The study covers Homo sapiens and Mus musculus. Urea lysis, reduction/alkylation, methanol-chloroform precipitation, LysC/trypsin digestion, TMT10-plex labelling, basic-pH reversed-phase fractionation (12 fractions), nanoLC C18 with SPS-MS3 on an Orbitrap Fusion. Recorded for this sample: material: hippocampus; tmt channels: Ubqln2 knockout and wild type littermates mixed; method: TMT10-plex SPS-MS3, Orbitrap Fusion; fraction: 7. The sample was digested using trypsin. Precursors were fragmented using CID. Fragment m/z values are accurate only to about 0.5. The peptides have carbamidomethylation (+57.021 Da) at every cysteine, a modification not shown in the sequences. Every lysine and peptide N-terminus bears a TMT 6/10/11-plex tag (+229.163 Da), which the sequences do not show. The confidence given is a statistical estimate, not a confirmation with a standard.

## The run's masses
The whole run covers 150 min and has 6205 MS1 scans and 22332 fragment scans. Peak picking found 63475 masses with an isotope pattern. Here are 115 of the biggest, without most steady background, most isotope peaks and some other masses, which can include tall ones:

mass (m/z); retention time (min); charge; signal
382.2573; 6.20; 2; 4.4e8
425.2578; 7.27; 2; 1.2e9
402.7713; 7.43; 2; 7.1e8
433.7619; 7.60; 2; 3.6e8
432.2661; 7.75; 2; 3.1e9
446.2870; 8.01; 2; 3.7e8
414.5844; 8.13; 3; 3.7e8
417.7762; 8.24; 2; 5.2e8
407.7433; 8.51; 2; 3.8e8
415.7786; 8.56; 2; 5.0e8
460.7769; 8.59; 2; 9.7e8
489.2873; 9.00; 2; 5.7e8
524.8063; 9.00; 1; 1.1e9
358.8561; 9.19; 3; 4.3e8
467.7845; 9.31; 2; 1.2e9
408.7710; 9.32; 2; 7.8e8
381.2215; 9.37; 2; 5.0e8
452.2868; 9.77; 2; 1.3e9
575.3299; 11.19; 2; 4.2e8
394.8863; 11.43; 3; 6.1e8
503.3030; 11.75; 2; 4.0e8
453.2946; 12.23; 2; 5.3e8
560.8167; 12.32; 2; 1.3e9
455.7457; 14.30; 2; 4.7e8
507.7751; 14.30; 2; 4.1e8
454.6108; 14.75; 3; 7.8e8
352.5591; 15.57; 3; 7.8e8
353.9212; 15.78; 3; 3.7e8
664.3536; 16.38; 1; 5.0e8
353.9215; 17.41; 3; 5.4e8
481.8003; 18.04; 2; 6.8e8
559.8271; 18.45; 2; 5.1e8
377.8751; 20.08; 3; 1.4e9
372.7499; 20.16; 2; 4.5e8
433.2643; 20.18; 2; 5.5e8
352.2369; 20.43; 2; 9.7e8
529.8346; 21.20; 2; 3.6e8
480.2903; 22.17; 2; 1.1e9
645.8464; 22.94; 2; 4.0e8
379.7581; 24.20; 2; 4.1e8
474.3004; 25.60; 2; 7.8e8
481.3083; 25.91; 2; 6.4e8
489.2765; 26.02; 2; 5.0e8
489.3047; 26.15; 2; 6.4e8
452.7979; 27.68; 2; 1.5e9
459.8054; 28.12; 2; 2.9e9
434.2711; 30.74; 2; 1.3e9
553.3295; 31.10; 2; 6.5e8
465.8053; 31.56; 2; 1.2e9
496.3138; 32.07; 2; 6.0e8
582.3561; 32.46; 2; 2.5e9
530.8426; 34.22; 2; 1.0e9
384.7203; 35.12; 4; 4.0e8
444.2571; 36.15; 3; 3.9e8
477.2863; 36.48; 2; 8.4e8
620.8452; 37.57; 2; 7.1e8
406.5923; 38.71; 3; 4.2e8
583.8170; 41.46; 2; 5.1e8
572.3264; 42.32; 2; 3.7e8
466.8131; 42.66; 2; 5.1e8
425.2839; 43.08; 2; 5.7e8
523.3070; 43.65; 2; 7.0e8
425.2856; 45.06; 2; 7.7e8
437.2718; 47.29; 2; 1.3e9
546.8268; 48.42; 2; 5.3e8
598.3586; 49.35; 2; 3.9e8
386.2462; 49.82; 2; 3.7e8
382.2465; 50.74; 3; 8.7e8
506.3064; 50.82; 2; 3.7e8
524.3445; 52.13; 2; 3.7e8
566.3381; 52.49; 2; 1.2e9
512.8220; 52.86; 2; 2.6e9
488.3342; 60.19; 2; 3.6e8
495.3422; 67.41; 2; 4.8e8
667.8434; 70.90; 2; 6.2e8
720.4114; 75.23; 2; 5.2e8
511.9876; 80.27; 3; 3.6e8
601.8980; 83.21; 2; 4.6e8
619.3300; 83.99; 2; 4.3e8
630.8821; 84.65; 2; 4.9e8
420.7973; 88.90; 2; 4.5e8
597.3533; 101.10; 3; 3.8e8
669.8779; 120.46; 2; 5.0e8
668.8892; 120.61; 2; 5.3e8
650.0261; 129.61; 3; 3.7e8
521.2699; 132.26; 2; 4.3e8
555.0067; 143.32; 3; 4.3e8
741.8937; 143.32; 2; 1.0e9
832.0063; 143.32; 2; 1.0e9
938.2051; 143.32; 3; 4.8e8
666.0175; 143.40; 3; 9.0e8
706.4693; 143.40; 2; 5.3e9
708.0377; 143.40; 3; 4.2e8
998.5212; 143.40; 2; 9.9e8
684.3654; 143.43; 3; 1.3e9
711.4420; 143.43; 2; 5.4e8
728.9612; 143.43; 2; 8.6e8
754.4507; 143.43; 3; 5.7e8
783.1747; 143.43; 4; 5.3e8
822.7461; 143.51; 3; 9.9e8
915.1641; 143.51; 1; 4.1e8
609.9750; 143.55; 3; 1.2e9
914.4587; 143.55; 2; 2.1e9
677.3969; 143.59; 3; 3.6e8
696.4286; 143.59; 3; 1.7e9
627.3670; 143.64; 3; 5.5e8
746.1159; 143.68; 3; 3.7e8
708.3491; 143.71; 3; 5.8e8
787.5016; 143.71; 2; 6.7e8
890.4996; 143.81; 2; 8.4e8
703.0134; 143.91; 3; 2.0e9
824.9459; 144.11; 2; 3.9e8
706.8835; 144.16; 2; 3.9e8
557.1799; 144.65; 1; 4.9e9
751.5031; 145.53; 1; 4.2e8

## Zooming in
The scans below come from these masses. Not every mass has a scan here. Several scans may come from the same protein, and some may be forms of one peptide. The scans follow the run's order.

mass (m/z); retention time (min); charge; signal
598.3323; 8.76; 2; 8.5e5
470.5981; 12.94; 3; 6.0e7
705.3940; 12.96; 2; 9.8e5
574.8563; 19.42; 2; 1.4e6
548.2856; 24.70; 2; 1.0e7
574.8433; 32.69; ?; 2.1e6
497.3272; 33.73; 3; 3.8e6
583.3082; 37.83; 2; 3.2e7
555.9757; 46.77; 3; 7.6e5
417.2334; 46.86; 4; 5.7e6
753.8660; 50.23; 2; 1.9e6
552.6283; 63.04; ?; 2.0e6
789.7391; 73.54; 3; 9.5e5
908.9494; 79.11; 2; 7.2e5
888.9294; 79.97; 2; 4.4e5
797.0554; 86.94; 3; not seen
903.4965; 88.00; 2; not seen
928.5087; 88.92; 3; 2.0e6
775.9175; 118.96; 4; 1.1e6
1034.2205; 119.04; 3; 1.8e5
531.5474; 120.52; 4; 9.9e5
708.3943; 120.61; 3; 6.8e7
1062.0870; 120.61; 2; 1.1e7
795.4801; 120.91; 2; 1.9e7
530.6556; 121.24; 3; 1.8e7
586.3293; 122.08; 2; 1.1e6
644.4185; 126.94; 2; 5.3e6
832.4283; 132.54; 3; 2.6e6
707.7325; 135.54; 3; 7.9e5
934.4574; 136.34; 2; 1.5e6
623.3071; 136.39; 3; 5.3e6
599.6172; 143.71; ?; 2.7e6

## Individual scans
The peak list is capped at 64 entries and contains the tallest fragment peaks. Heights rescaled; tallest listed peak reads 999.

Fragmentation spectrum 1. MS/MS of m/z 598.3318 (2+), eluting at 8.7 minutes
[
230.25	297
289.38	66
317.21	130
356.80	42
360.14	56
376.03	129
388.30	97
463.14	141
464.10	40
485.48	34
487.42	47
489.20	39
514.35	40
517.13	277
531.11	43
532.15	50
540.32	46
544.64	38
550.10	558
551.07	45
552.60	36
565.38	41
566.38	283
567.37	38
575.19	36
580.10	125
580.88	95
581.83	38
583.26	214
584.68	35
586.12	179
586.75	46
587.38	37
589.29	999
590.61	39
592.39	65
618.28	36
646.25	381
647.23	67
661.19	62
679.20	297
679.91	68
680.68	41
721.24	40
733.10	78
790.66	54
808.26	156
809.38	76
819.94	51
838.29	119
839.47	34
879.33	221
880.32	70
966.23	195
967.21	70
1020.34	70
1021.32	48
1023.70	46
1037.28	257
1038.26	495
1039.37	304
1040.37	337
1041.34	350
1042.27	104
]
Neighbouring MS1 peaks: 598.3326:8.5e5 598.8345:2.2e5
Assigned peaks: {"376.03": "y1", "463.14": "y2", "550.10": "y3", "679.20": "y4", "808.26": "y5", "879.33": "y6", "317.21": "b1", "388.30": "b2", "517.13": "b3", "646.25": "b4", "733.10": "b5", "532.15": "y3-H2O", "661.19": "y4-H2O", "360.14": "a2", "489.20": "a3", "589.29": "precursor-H2O++", "464.10": "y2 13C", "551.07": "y3 13C", "647.23": "b4 13C", "809.38": "y5 13C", "880.32": "y6 13C"}
Leading candidate: SAEESSK
Posterior probability: 99%

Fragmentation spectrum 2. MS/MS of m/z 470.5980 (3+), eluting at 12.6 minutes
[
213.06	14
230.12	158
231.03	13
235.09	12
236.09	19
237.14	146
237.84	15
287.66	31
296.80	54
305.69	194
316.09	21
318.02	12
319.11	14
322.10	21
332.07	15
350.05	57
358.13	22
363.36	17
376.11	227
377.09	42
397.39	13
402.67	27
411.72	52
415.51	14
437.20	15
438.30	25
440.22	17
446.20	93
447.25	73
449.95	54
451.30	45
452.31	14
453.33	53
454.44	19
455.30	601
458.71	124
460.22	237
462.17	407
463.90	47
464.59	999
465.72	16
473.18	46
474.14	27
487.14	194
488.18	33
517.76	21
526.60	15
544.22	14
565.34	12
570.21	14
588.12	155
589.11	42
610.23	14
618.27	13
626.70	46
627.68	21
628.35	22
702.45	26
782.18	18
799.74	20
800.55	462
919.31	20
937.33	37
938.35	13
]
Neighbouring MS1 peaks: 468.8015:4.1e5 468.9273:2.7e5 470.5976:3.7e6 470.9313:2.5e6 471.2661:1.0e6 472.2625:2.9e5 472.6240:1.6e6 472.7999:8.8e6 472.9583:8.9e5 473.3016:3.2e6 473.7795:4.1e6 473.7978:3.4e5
Assigned peaks: {"376.11": "y1", "473.18": "y2", "237.14": "y2++", "305.69": "y3++", "411.72": "y5++", "462.17": "y6++", "487.14": "b2", "588.12": "b3", "937.33": "b6", "455.30": "y2-H2O", "402.67": "y5-H2O++", "460.22": "b6-H2O++", "464.59": "precursor-H2O+++", "377.09": "y1 13C", "488.18": "b2 13C", "589.11": "b3 13C", "938.35": "b6 13C"}
Leading candidate: QETPDHPK
Posterior probability: 99%

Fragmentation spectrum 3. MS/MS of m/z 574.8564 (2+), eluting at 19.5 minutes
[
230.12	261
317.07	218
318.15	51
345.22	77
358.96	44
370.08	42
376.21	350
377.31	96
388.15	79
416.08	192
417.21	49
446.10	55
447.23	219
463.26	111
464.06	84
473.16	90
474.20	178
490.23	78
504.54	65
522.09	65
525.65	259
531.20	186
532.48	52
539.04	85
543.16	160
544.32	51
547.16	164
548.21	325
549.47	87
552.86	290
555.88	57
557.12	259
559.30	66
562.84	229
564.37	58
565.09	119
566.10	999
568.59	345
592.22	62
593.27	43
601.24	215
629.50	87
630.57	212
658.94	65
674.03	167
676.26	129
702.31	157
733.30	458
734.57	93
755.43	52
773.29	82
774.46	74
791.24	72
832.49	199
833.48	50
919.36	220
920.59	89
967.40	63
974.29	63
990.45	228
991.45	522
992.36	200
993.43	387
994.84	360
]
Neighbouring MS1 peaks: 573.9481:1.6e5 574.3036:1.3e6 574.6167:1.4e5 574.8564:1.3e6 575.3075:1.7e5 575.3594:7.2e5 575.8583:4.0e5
Assigned peaks: {"376.21": "y1", "447.23": "y2", "548.21": "y3", "676.26": "y4", "733.30": "y5", "832.49": "y6", "317.07": "b1", "416.08": "b2", "473.16": "b3", "601.24": "b4", "702.31": "b5", "773.29": "b6", "531.20": "y3-NH3", "755.43": "b6-H2O", "388.15": "a2", "566.10": "precursor-H2O++", "377.31": "y1 13C", "417.21": "b2 13C", "833.48": "y6 13C"}
Leading candidate: SVGQTAK
Posterior probability: 99%

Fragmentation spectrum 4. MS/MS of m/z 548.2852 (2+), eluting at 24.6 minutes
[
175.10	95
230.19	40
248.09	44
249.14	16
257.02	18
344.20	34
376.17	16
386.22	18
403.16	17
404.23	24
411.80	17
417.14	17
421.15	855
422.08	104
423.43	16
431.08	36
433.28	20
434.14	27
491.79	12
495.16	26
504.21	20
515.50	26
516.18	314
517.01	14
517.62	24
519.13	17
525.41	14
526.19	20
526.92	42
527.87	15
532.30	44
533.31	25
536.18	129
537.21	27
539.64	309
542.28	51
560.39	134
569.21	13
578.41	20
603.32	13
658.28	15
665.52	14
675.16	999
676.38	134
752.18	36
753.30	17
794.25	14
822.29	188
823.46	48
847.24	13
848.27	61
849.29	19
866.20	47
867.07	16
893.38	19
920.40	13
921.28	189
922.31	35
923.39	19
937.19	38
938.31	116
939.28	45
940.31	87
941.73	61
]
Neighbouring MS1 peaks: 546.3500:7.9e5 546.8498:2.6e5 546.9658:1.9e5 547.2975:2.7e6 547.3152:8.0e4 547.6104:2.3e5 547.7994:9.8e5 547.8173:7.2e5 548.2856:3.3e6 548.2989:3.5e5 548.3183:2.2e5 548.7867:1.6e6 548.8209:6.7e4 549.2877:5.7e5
Assigned peaks: {"175.10": "y1", "421.15": "y3", "536.18": "y4", "752.18": "y6", "344.20": "b1", "431.08": "b2", "560.39": "b3", "675.16": "b4", "822.29": "b5", "921.28": "b6", "404.23": "y3-NH3", "542.28": "b3-H2O", "532.30": "a3", "422.08": "y3 13C", "537.21": "y4 13C", "753.30": "y6 13C", "823.46": "b5 13C", "922.31": "b6 13C"}
Leading candidate: NSEDFVR
Posterior probability: 99%

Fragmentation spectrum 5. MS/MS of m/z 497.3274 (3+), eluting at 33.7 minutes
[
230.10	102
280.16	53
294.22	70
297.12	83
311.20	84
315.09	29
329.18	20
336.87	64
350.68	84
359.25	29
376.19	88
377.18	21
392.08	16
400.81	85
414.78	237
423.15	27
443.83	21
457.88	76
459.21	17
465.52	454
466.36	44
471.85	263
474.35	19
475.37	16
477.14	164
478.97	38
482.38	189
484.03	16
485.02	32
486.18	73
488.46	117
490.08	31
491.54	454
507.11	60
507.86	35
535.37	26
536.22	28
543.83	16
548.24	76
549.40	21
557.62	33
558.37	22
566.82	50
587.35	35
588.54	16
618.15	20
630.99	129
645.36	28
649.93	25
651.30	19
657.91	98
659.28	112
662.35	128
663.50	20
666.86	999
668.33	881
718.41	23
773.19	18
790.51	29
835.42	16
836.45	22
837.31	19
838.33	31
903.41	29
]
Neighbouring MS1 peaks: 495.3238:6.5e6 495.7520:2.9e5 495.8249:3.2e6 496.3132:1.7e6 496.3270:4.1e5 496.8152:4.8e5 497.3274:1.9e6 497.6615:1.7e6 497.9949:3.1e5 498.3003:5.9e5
Assigned peaks: {"376.19": "y1", "477.14": "y2", "548.24": "y3", "662.35": "y4", "790.51": "y5", "903.41": "y6", "587.35": "b1", "350.68": "b2++", "414.78": "b3++", "471.85": "b4++", "491.54": "precursor-H2O+++", "377.18": "y1 13C", "549.40": "y3 13C", "588.54": "b1 13C", "663.50": "y4 13C"}
Leading candidate: KLQNATK
Posterior probability: 99%

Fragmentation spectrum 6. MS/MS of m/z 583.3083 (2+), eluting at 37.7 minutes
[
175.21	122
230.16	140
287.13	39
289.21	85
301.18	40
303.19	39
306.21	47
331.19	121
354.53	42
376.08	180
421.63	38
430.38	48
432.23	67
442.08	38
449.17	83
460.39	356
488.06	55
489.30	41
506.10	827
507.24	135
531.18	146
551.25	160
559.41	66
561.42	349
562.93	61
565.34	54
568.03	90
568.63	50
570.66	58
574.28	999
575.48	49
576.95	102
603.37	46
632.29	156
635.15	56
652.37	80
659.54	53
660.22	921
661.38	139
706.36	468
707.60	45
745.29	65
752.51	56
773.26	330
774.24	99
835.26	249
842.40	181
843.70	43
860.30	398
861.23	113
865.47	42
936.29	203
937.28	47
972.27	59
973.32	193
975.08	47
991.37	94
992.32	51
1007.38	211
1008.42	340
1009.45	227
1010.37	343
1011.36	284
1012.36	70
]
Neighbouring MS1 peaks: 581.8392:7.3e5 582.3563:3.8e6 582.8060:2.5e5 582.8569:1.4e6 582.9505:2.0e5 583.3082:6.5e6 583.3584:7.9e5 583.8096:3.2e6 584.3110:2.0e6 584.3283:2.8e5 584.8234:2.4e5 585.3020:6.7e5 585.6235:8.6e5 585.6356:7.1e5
Assigned peaks: {"175.21": "y1", "306.21": "y2", "506.10": "y4", "635.15": "y5", "706.36": "y6", "835.26": "y7", "331.19": "b1", "460.39": "b2", "531.18": "b3", "660.22": "b4", "773.26": "b5", "860.30": "b6", "991.37": "b7", "376.08": "y3-NH3", "488.06": "y4-H2O", "442.08": "b2-H2O", "842.40": "b6-H2O", "973.32": "b7-H2O", "303.19": "a1", "432.23": "a2", "745.29": "a5", "574.28": "precursor-H2O++", "507.24": "y4 13C", "661.38": "b4 13C", "774.24": "b5 13C", "861.23": "b6 13C", "992.32": "b7 13C"}
Leading candidate: TEAELSMR
Posterior probability: 99%

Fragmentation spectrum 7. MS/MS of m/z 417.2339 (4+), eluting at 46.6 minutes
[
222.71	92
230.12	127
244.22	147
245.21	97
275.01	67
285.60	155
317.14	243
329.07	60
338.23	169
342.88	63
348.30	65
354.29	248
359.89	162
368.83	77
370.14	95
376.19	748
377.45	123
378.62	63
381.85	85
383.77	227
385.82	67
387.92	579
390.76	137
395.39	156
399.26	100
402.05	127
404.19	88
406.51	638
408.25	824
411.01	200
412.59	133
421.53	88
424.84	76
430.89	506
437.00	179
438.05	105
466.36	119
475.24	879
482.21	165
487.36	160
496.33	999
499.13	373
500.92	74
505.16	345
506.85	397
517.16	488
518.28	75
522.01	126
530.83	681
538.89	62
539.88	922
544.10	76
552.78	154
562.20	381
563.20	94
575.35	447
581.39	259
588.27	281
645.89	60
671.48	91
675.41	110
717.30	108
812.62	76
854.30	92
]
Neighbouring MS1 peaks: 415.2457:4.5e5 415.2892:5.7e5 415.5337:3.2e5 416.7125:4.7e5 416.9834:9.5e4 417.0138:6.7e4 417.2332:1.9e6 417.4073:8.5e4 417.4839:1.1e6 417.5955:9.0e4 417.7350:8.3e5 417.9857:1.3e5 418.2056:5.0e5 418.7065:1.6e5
Assigned peaks: {"376.19": "y1", "505.16": "y2", "562.20": "y3", "675.41": "y4", "338.23": "y4++", "406.51": "y5++", "475.24": "y6++", "539.88": "y7++", "575.35": "y8++", "517.16": "b2", "588.27": "b3", "717.30": "b4", "854.30": "b5", "496.33": "b6++", "552.78": "b7++", "581.39": "b8++", "387.92": "b8+++", "645.89": "b9++", "430.89": "b9+++", "499.13": "b2-H2O", "412.59": "precursor-H2O++++", "518.28": "b2 13C", "563.20": "y3 13C"}
Leading candidate: WTAEHHLGEK
Posterior probability: 99%

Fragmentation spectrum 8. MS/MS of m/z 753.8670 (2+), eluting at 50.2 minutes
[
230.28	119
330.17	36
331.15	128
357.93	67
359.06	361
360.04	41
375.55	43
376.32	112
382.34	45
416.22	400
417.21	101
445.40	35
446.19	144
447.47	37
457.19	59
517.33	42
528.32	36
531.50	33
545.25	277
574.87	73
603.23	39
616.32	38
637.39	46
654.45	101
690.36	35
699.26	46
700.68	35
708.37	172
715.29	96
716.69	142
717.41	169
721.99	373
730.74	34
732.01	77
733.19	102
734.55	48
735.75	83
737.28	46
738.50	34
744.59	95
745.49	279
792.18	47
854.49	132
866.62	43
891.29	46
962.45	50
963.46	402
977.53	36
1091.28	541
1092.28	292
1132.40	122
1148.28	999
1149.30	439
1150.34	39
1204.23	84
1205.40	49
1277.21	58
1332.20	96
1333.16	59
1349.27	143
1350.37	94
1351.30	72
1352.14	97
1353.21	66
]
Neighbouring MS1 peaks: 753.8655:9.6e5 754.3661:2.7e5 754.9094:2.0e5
Assigned peaks: {"416.22": "y3", "792.18": "y6", "891.29": "y7", "446.19": "y7++", "1148.28": "y9", "574.87": "y9++", "359.06": "b1", "616.32": "b3", "715.29": "b4", "1091.28": "b7", "1204.23": "b8", "331.15": "a1", "744.59": "precursor-H2O++", "360.04": "b1 13C", "417.21": "y3 13C", "1092.28": "b7 13C", "1149.30": "y9 13C", "1205.40": "b8 13C"}
Leading candidate: EPCVCTDLQR
Posterior probability: 98%

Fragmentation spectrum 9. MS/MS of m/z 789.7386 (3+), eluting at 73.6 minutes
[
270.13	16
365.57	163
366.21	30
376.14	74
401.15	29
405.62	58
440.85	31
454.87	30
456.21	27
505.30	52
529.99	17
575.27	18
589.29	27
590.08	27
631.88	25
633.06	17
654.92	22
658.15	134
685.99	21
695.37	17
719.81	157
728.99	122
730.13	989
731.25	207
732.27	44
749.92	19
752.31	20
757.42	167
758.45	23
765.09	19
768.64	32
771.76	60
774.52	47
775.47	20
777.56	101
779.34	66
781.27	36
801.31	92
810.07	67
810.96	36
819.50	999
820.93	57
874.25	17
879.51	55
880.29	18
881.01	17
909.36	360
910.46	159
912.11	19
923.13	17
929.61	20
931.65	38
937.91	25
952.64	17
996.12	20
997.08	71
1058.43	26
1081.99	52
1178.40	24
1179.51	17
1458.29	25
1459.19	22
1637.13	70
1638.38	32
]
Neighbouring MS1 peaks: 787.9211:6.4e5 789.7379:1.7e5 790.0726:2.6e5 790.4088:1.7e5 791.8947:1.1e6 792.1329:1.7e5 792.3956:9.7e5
Assigned peaks: {"376.14": "y1", "505.30": "y2", "365.57": "y4++", "801.31": "y5", "401.15": "y5++", "1058.43": "y7", "779.34": "y12++", "695.37": "b4", "405.62": "b5++", "909.36": "b6", "1178.40": "b9", "719.81": "b11++", "819.50": "b13++", "730.13": "y4 or y11++", "910.46": "b6 13C", "1179.51": "b9 13C"}
Leading candidate: HSIQDVPGDMEQAPQEK
Posterior probability: 99%

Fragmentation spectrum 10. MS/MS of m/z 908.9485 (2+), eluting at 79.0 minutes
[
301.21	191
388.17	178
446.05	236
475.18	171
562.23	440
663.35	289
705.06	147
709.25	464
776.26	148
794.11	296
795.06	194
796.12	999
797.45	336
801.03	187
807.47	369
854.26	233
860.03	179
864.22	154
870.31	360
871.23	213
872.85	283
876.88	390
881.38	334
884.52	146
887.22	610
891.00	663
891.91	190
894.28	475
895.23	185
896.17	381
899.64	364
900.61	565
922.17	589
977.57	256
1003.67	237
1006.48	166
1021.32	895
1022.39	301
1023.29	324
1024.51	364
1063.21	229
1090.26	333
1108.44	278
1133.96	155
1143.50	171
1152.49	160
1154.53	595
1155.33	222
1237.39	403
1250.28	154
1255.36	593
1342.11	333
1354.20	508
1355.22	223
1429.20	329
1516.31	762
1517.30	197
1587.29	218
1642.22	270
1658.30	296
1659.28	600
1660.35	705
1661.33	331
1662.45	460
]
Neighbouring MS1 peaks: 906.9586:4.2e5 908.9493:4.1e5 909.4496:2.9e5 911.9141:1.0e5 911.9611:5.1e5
Assigned peaks: {"709.25": "y5", "796.12": "y6", "1023.29": "y8", "1154.53": "y9", "1255.36": "y10", "1429.20": "y12", "1516.31": "y13", "301.21": "b1", "388.17": "b2", "475.18": "b3", "794.11": "b6", "922.17": "b7", "1021.32": "b8", "1108.44": "b9", "446.05": "y3-NH3", "776.26": "b6-H2O", "1090.26": "b9-H2O", "562.23": "b4 or y4", "899.64": "precursor-H2O++", "900.61": "precursor-NH3++", "795.06": "b6 13C", "1022.39": "b8 13C", "1517.30": "y13 13C"}
Leading candidate: ASSSTMQVSFVCQR
Posterior probability: 99%

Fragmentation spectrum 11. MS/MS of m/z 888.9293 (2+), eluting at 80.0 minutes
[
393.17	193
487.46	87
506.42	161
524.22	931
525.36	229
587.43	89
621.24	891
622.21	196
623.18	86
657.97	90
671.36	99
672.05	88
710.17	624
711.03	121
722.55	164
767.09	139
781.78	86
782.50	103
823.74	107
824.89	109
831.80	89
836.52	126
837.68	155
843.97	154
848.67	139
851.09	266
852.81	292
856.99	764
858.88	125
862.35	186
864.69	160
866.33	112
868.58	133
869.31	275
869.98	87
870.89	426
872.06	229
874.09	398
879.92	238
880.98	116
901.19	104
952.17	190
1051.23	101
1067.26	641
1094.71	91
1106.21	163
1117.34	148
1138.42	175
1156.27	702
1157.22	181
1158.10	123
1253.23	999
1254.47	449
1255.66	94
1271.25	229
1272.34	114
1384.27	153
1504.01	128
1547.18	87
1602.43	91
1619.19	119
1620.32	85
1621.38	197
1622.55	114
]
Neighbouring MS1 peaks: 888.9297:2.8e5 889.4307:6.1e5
Assigned peaks: {"524.22": "y4", "710.17": "y6", "1156.27": "y10", "1271.25": "y11", "1384.27": "y12", "393.17": "b1", "621.24": "b3", "952.17": "b6", "1067.26": "b7", "1138.42": "b8", "1253.23": "b9", "1602.43": "b12", "879.92": "precursor-H2O++", "525.36": "y4 13C", "622.21": "b3 13C", "711.03": "y6 13C", "1157.22": "y10 13C", "1272.34": "y11 13C"}
Leading candidate: YLDTTEDADSYVR
Posterior probability: 99%

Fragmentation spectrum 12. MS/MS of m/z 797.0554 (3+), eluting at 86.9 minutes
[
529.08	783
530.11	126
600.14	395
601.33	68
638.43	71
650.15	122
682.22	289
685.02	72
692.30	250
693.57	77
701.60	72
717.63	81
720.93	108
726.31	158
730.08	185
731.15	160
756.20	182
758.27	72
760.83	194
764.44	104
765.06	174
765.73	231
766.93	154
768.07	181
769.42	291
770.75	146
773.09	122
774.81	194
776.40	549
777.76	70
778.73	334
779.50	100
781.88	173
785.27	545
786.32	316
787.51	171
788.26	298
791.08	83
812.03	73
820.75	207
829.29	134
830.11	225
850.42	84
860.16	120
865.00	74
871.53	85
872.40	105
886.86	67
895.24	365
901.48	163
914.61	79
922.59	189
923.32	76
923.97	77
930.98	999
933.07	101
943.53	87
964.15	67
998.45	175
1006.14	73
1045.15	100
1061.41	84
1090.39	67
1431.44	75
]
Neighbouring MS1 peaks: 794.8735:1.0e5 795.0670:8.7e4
Assigned peaks: {"529.08": "y5", "600.14": "y6", "860.16": "y8", "1045.15": "y11", "682.22": "b4", "769.42": "b5", "943.53": "b7", "730.08": "b13++", "765.73": "b14++", "830.11": "b15++", "895.24": "b16++", "930.98": "b17++", "758.27": "y16-H2O++", "692.30": "b12-H2O++", "720.93": "b13-H2O++", "756.20": "b14-H2O++", "820.75": "b15-H2O++", "791.08": "precursor-H2O+++", "530.11": "y5 13C", "601.33": "y6 13C"}
Leading candidate: EPLLSSSENGTGGAEMAPADAR
Posterior probability: 90%

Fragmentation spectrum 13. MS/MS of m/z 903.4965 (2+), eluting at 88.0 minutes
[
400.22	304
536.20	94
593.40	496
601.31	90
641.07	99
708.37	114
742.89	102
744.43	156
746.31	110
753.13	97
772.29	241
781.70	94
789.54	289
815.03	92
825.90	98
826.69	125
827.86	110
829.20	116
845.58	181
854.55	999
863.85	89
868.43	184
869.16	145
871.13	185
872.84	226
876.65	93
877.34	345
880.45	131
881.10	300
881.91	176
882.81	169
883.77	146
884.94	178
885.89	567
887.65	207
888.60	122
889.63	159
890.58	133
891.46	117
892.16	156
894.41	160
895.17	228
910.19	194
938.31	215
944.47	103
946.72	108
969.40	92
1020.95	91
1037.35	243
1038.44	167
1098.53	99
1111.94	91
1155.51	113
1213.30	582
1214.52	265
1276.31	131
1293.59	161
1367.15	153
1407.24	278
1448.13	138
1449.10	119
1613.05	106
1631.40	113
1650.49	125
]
Assigned peaks: {"536.20": "y2", "593.40": "y3", "708.37": "y4", "938.31": "y6", "1037.35": "y7", "1293.59": "y9", "400.22": "b2", "868.43": "b6", "969.40": "b7", "1098.53": "b8", "1213.30": "b9", "894.41": "precursor-H2O++", "1038.44": "y7 13C"}
Leading candidate: AVLQQVTEDGCK
Posterior probability: 99%

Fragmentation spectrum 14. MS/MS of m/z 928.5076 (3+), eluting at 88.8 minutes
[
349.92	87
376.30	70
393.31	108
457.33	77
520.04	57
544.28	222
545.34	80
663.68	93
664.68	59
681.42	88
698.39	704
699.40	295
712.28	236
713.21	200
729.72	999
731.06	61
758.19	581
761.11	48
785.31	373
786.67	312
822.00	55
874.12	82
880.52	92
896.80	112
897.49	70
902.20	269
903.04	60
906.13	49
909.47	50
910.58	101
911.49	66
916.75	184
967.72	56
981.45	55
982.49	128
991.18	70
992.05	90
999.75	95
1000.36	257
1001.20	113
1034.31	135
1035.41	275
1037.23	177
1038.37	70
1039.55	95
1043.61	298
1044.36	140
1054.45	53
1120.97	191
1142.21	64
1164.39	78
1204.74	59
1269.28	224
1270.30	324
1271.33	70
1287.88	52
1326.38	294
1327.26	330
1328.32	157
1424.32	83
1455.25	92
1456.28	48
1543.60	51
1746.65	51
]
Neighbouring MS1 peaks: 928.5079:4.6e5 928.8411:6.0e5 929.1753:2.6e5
Assigned peaks: {"376.30": "y1", "698.39": "y5", "349.92": "y5++", "785.31": "y6", "393.31": "y6++", "981.45": "y8", "520.04": "y9++", "729.72": "y13++", "758.19": "y14++", "822.00": "y15++", "909.47": "y17++", "1164.39": "y23++", "457.33": "b2", "880.52": "b7", "1054.45": "b9", "1326.38": "b12", "663.68": "b12++", "761.11": "b14++", "902.20": "b17++", "1000.36": "b19++", "1043.61": "b20++", "1204.74": "b24++", "991.18": "b19-H2O++", "544.28": "y3 or b3", "712.28": "b5 or b13++", "1120.97": "y22++ or b22++", "699.40": "y5 13C"}
Leading candidate: NLSPAPASSSQGPPPQGPVSPGPAK
Posterior probability: 99%

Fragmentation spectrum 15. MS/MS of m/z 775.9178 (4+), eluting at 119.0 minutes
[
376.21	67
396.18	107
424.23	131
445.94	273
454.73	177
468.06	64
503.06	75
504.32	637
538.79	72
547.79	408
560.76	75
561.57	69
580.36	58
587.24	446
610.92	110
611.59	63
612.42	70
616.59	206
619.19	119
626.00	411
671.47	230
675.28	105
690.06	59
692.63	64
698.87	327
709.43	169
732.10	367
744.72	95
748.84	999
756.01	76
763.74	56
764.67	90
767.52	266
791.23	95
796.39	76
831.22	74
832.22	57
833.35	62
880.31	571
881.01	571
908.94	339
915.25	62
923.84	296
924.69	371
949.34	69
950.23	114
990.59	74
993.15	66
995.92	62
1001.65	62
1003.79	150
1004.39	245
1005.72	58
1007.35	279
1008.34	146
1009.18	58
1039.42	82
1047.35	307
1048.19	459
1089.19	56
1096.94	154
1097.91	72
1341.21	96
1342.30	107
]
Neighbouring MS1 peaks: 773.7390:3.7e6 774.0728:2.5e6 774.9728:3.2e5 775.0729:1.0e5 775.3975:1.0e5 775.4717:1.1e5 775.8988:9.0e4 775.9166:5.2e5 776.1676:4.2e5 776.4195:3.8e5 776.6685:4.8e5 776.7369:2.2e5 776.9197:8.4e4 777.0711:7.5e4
Assigned peaks: {"376.21": "y1", "424.23": "y4++", "468.06": "y5++", "1005.72": "y6", "560.76": "y7++", "611.59": "y8++", "796.39": "y11++", "880.31": "y13++", "923.84": "y14++", "616.59": "y14+++", "1004.39": "y15++", "1047.35": "y16++", "698.87": "y16+++", "1096.94": "y17++", "454.73": "b6++", "1007.35": "b7", "671.47": "b10++", "732.10": "y17+++ or y10++", "1039.42": "b17-H2O++ or y16-NH3++", "1008.34": "b7 13C"}
Leading candidate: EFTTTVVSCSPAELQTDASGGKK
Posterior probability: 99%

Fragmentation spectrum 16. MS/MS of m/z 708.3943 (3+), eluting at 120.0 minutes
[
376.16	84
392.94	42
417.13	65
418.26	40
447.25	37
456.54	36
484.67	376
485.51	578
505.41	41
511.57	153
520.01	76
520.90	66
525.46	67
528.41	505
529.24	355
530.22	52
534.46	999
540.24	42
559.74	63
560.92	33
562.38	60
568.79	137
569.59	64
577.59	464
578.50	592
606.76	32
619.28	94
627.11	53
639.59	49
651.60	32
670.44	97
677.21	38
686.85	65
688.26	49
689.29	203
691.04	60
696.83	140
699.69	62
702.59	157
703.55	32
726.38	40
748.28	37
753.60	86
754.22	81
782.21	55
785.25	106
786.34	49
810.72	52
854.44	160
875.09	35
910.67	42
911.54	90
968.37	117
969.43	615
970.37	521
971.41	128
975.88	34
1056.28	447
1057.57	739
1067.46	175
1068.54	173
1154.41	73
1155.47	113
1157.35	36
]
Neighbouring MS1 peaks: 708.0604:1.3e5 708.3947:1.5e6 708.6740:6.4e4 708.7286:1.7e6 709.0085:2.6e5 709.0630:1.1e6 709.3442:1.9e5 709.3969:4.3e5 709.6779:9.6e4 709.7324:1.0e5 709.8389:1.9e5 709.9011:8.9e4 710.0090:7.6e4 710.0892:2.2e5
Assigned peaks: {"417.13": "y3", "688.26": "y6", "785.25": "y7", "969.43": "y9", "1056.28": "y10", "528.41": "y10++", "1155.47": "y11", "578.50": "y11++", "606.76": "y12++", "726.38": "b6", "968.37": "b9", "1067.46": "b10", "534.46": "b10++", "1154.41": "b11", "577.59": "b11++", "568.79": "b11-H2O++", "702.59": "precursor-H2O+++", "786.34": "y7 13C"}
Leading candidate: LGGAPTGQGVSPSPSAILER
Posterior probability: 99%

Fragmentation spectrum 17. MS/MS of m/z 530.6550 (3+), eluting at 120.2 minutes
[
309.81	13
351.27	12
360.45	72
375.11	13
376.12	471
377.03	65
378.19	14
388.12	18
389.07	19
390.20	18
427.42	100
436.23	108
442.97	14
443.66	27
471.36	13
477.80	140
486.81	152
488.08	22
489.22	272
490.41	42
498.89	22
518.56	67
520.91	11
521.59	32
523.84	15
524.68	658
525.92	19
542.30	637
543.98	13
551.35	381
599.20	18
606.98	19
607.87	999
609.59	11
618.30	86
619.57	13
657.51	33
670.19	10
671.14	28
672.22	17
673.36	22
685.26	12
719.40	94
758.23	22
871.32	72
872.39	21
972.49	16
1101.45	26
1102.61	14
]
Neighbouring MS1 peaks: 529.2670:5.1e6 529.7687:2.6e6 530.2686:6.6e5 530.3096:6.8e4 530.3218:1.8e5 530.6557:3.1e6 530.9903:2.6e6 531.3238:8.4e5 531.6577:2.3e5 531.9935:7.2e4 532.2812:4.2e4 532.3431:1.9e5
Assigned peaks: {"376.12": "y1", "489.22": "y2", "618.30": "y3", "719.40": "y4", "758.23": "b5", "871.32": "b6", "436.23": "b6++", "486.81": "b7++", "1101.45": "b8", "551.35": "b8++", "607.87": "b9++", "427.42": "b6-H2O++", "477.80": "b7-H2O++", "542.30": "b8-H2O++", "524.68": "precursor-H2O+++", "377.03": "y1 13C", "490.41": "y2 13C", "872.39": "b6 13C", "1102.61": "b8 13C"}
Leading candidate: QLGETLTELK
Posterior probability: 99%

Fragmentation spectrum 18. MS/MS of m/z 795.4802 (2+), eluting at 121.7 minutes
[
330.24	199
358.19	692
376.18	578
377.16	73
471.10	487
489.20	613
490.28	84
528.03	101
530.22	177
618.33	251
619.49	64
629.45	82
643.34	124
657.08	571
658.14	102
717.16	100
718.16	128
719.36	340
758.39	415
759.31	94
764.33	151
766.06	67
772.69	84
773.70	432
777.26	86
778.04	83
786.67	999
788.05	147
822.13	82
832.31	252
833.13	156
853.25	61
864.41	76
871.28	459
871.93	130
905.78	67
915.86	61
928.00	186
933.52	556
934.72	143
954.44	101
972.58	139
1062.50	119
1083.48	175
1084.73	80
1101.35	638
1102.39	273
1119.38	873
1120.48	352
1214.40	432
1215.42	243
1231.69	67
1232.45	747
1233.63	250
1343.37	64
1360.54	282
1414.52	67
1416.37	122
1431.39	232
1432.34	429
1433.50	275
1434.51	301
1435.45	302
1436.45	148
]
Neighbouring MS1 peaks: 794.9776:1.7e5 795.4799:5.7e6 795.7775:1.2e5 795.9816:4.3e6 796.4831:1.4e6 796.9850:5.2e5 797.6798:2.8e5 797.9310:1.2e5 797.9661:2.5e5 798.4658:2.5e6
Same neutral mass as scan 17, at another charge, but 2 min later. The peaks in common include that scan's b5, b6, b8, y1, y2, y3 and y4.
Assigned peaks: {"376.18": "y1", "489.20": "y2", "618.33": "y3", "719.36": "y4", "832.31": "y5", "933.52": "y6", "1062.50": "y7", "1119.38": "y8", "1232.45": "y9", "471.10": "b2", "528.03": "b3", "657.08": "b4", "758.39": "b5", "871.28": "b6", "972.58": "b7", "1101.35": "b8", "1214.40": "b9", "853.25": "b6-H2O", "954.44": "b7-H2O", "1083.48": "b8-H2O", "358.19": "b1 or y1-H2O", "786.67": "precursor-H2O++", "377.16": "y1 13C", "490.28": "y2 13C", "619.49": "y3 13C", "658.14": "b4 13C", "759.31": "b5 13C", "833.13": "y5 13C", "1102.39": "b8 13C", "1120.48": "y8 13C", "1215.42": "b9 13C", "1233.63": "y9 13C"}
Leading candidate: QLGETLTELK
Posterior probability: 99%

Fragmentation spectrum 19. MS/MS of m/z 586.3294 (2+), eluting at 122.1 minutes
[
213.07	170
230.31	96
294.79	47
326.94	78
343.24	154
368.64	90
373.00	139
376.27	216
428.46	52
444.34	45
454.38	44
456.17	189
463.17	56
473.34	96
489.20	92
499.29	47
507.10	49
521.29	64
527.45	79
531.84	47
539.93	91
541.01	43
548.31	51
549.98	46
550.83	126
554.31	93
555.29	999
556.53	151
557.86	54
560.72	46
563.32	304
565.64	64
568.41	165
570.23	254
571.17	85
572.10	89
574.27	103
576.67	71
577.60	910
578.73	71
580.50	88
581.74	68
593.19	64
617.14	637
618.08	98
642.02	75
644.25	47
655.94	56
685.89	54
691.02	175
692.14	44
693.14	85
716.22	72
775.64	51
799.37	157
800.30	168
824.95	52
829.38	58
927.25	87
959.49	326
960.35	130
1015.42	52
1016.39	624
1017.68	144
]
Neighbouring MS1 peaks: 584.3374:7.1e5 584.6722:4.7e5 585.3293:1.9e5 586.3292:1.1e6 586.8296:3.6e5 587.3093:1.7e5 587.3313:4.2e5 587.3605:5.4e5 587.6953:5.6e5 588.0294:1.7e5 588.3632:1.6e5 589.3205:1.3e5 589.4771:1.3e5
Assigned peaks: {"213.07": "y2", "373.00": "y3", "617.14": "y5", "716.22": "y6", "829.38": "y7", "343.24": "b1", "456.17": "b2", "555.29": "b3", "799.37": "b5", "959.49": "b6", "1016.39": "b7", "527.45": "a3", "577.60": "precursor-H2O++", "618.08": "y5 13C", "960.35": "b6 13C"}
Leading candidate: LIVPFCGH
Posterior probability: 99%

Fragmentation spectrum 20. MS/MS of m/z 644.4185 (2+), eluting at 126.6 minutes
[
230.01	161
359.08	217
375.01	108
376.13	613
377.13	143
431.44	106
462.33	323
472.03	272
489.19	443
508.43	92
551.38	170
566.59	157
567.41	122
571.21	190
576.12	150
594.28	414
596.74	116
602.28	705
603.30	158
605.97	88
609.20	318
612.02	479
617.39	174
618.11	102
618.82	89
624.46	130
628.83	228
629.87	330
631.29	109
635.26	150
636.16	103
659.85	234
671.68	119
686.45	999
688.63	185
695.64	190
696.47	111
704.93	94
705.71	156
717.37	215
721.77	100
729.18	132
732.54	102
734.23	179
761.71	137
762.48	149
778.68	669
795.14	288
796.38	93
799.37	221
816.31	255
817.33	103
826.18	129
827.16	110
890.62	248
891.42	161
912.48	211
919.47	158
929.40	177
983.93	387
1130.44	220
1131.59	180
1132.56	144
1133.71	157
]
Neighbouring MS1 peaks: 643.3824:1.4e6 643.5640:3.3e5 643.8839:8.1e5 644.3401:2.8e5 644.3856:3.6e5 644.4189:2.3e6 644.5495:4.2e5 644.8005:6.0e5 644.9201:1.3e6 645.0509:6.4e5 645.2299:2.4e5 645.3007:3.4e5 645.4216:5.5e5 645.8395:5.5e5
Assigned peaks: {"376.13": "y1", "489.19": "y2", "602.28": "y3", "717.37": "y4", "816.31": "y5", "929.40": "y6", "359.08": "b1", "472.03": "b2", "571.21": "b3", "686.45": "b4", "799.37": "b5", "912.48": "b6 or y6-NH3", "635.26": "precursor-H2O++", "377.13": "y1 13C", "603.30": "y3 13C", "817.33": "y5 13C"}
Leading candidate: EIVDIIK
Posterior probability: 98%

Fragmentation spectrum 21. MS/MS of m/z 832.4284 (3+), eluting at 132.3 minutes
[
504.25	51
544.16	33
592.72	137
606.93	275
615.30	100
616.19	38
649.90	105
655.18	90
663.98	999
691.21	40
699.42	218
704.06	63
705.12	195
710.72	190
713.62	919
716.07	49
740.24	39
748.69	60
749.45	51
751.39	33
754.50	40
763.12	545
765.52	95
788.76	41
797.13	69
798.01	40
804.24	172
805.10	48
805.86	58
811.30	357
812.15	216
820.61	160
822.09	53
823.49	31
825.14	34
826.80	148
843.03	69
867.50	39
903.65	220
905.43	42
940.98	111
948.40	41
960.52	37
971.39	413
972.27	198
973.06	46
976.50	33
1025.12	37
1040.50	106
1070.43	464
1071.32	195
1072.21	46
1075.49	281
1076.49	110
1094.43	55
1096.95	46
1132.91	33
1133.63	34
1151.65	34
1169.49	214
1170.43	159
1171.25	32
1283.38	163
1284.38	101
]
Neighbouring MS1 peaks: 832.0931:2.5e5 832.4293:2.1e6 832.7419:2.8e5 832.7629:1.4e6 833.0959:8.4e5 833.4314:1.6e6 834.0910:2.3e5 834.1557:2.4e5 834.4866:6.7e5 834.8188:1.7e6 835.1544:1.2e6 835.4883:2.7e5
Assigned peaks: {"544.16": "y5", "615.30": "y6", "811.30": "y8", "971.39": "y9", "1070.43": "y10", "1169.49": "y11", "710.72": "y13++", "705.12": "b5", "804.24": "b6", "1075.49": "b9", "606.93": "b10++", "663.98": "b11++", "713.62": "b12++", "763.12": "b13++", "940.98": "b16++", "976.50": "b17++", "1096.95": "b19++", "655.18": "b11-NH3++ or b11-H2O++", "1040.50": "y20++ or b18++", "805.10": "b6 13C", "812.15": "y8 13C", "972.27": "y9 13C", "1071.32": "y10 13C", "1076.49": "b9 13C", "1170.43": "y11 13C"}
Leading candidate: DAMSAVVGDHNVVCPVAQLAGR
Posterior probability: 99%

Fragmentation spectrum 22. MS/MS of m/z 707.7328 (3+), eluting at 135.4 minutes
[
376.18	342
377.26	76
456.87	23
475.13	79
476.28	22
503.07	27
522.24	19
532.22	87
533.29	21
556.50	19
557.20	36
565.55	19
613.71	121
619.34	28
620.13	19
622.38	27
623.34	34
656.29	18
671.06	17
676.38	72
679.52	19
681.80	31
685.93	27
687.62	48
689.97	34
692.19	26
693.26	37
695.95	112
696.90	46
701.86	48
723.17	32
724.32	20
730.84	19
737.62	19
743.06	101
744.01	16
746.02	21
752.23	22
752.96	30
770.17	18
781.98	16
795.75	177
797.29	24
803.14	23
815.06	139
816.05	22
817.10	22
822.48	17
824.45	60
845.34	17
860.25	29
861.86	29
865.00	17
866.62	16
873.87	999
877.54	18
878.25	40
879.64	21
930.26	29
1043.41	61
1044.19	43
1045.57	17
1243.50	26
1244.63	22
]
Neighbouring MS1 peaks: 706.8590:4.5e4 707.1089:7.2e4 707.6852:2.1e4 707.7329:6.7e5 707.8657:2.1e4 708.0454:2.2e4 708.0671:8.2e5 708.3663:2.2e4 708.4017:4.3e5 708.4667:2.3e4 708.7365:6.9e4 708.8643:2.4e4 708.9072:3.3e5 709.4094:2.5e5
Assigned peaks: {"376.18": "y1", "475.13": "y2", "532.22": "y3", "619.34": "y4", "676.38": "y5", "878.25": "y7", "695.95": "y12++", "752.96": "y13++", "930.26": "b7", "1043.41": "b8", "1243.50": "b10", "622.38": "b10++", "795.75": "b14++", "873.87": "b16++", "743.06": "b13-H2O++", "815.06": "b15-H2O++", "613.71": "b10-H2O++ or b10-NH3++", "377.26": "y1 13C", "476.28": "y2 13C", "533.29": "y3 13C", "1244.63": "b10 13C"}
Leading candidate: GDNTISLISIDSGSGVK
Posterior probability: 99%

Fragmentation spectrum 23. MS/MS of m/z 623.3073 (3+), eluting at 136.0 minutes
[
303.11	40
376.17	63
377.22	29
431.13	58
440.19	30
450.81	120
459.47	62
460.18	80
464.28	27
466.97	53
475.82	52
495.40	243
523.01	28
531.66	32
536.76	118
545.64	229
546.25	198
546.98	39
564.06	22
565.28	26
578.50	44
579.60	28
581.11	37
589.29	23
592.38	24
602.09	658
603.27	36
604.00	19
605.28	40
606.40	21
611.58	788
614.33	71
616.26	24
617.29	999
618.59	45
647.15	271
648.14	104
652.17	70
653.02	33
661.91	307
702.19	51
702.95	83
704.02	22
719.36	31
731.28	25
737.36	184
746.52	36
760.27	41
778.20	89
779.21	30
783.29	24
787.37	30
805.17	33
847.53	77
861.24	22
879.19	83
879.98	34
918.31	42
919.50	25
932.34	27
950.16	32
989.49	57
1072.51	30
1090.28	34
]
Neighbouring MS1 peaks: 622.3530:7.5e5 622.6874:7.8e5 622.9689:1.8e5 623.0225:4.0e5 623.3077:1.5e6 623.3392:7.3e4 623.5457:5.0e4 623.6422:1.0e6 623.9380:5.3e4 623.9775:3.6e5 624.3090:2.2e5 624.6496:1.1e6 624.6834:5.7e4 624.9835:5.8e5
Assigned peaks: {"303.11": "y2", "431.13": "y3", "546.25": "y4", "647.15": "y5", "778.20": "y6", "879.19": "y7", "440.19": "y7++", "475.82": "y8++", "589.29": "b3", "805.17": "b5", "918.31": "b6", "989.49": "b7", "495.40": "b7++", "545.64": "b8++", "611.58": "b9++", "661.91": "b10++", "760.27": "y6-H2O", "536.76": "b8-H2O++", "602.09": "b9-H2O++", "617.29": "precursor-H2O+++", "648.14": "y5 13C", "779.21": "y6 13C", "919.50": "b6 13C"}
Leading candidate: DPFDTLATMTDQQR
Posterior probability: 99%

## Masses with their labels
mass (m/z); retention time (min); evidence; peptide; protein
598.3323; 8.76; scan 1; SAEESSK; Ahctf1
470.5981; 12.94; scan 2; QETPDHPK; Dgkg
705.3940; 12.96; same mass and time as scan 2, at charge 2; QETPDHPK; Dgkg
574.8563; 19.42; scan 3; SVGQTAK; Rapgef6
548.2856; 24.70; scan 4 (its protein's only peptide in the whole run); NSEDFVR; Tbck (rests on one peptide)
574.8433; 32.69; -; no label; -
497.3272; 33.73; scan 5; KLQNATK; Aarsd1
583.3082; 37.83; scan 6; TEAELSMR; Srcin1
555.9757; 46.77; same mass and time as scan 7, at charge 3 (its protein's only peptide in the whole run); WTAEHHLGEK; Coro2a (rests on one peptide)
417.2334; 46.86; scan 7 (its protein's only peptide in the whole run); WTAEHHLGEK; Coro2a (rests on one peptide)
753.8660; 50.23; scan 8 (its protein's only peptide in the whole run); EPCVCTDLQR; Tpi1 (rests on one peptide)
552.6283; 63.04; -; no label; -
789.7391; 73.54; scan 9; HSIQDVPGDMEQAPQEK; Rapgef6
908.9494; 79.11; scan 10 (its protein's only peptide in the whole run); ASSSTMQVSFVCQR; Becn1 (rests on one peptide)
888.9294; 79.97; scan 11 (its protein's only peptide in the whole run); YLDTTEDADSYVR; Spred2 (rests on one peptide)
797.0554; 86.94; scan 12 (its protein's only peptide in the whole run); EPLLSSSENGTGGAEMAPADAR; Arhgef1 (rests on one peptide)
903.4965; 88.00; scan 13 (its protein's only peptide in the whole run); AVLQQVTEDGCK; Rars2 (rests on one peptide)
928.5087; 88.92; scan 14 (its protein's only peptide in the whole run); NLSPAPASSSQGPPPQGPVSPGPAK; Lnpk (rests on one peptide)
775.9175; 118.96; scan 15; EFTTTVVSCSPAELQTDASGGKK; Aarsd1
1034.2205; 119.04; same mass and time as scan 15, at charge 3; EFTTTVVSCSPAELQTDASGGKK; Aarsd1
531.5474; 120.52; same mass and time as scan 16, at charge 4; LGGAPTGQGVSPSPSAILER; Srcin1
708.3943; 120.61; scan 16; LGGAPTGQGVSPSPSAILER; Srcin1
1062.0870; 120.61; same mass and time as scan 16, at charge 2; LGGAPTGQGVSPSPSAILER; Srcin1
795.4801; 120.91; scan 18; QLGETLTELK; Srcin1
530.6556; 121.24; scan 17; QLGETLTELK; Srcin1
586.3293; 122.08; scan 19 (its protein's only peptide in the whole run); LIVPFCGH; Lgalsl (rests on one peptide)
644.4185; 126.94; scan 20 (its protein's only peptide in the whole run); EIVDIIK; Tamalin (rests on one peptide)
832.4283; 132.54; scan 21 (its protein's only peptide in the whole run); DAMSAVVGDHNVVCPVAQLAGR; Ache (rests on one peptide)
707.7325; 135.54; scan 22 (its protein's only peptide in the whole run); GDNTISLISIDSGSGVK; Hykk (rests on one peptide)
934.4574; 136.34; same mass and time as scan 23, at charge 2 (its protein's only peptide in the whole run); DPFDTLATMTDQQR; Zfr (rests on one peptide)
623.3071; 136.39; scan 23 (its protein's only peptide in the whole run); DPFDTLATMTDQQR; Zfr (rests on one peptide)
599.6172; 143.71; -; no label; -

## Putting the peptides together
- Scans 3 and 9: 2 peptides of Rap guanine nucleotide exchange factor (GEF) 6 (Rapgef6, Q5NCJ1). These scans cover residues 643-659 and 1171-1177 of its 1609 residues.
- Scans 5 and 15: 2 peptides of Alanyl-tRNA editing protein Aarsd1 (Aarsd1, Q3THG9). These scans cover residues 13-35 and 277-283 of its 412 residues.
- Scans 6, 16, 17 and 18: 3 peptides of SRC kinase signaling inhibitor 1 (Srcin1, A0A571BDG0). These scans cover residues 353-372, 690-697 and 769-778 of its 1225 residues.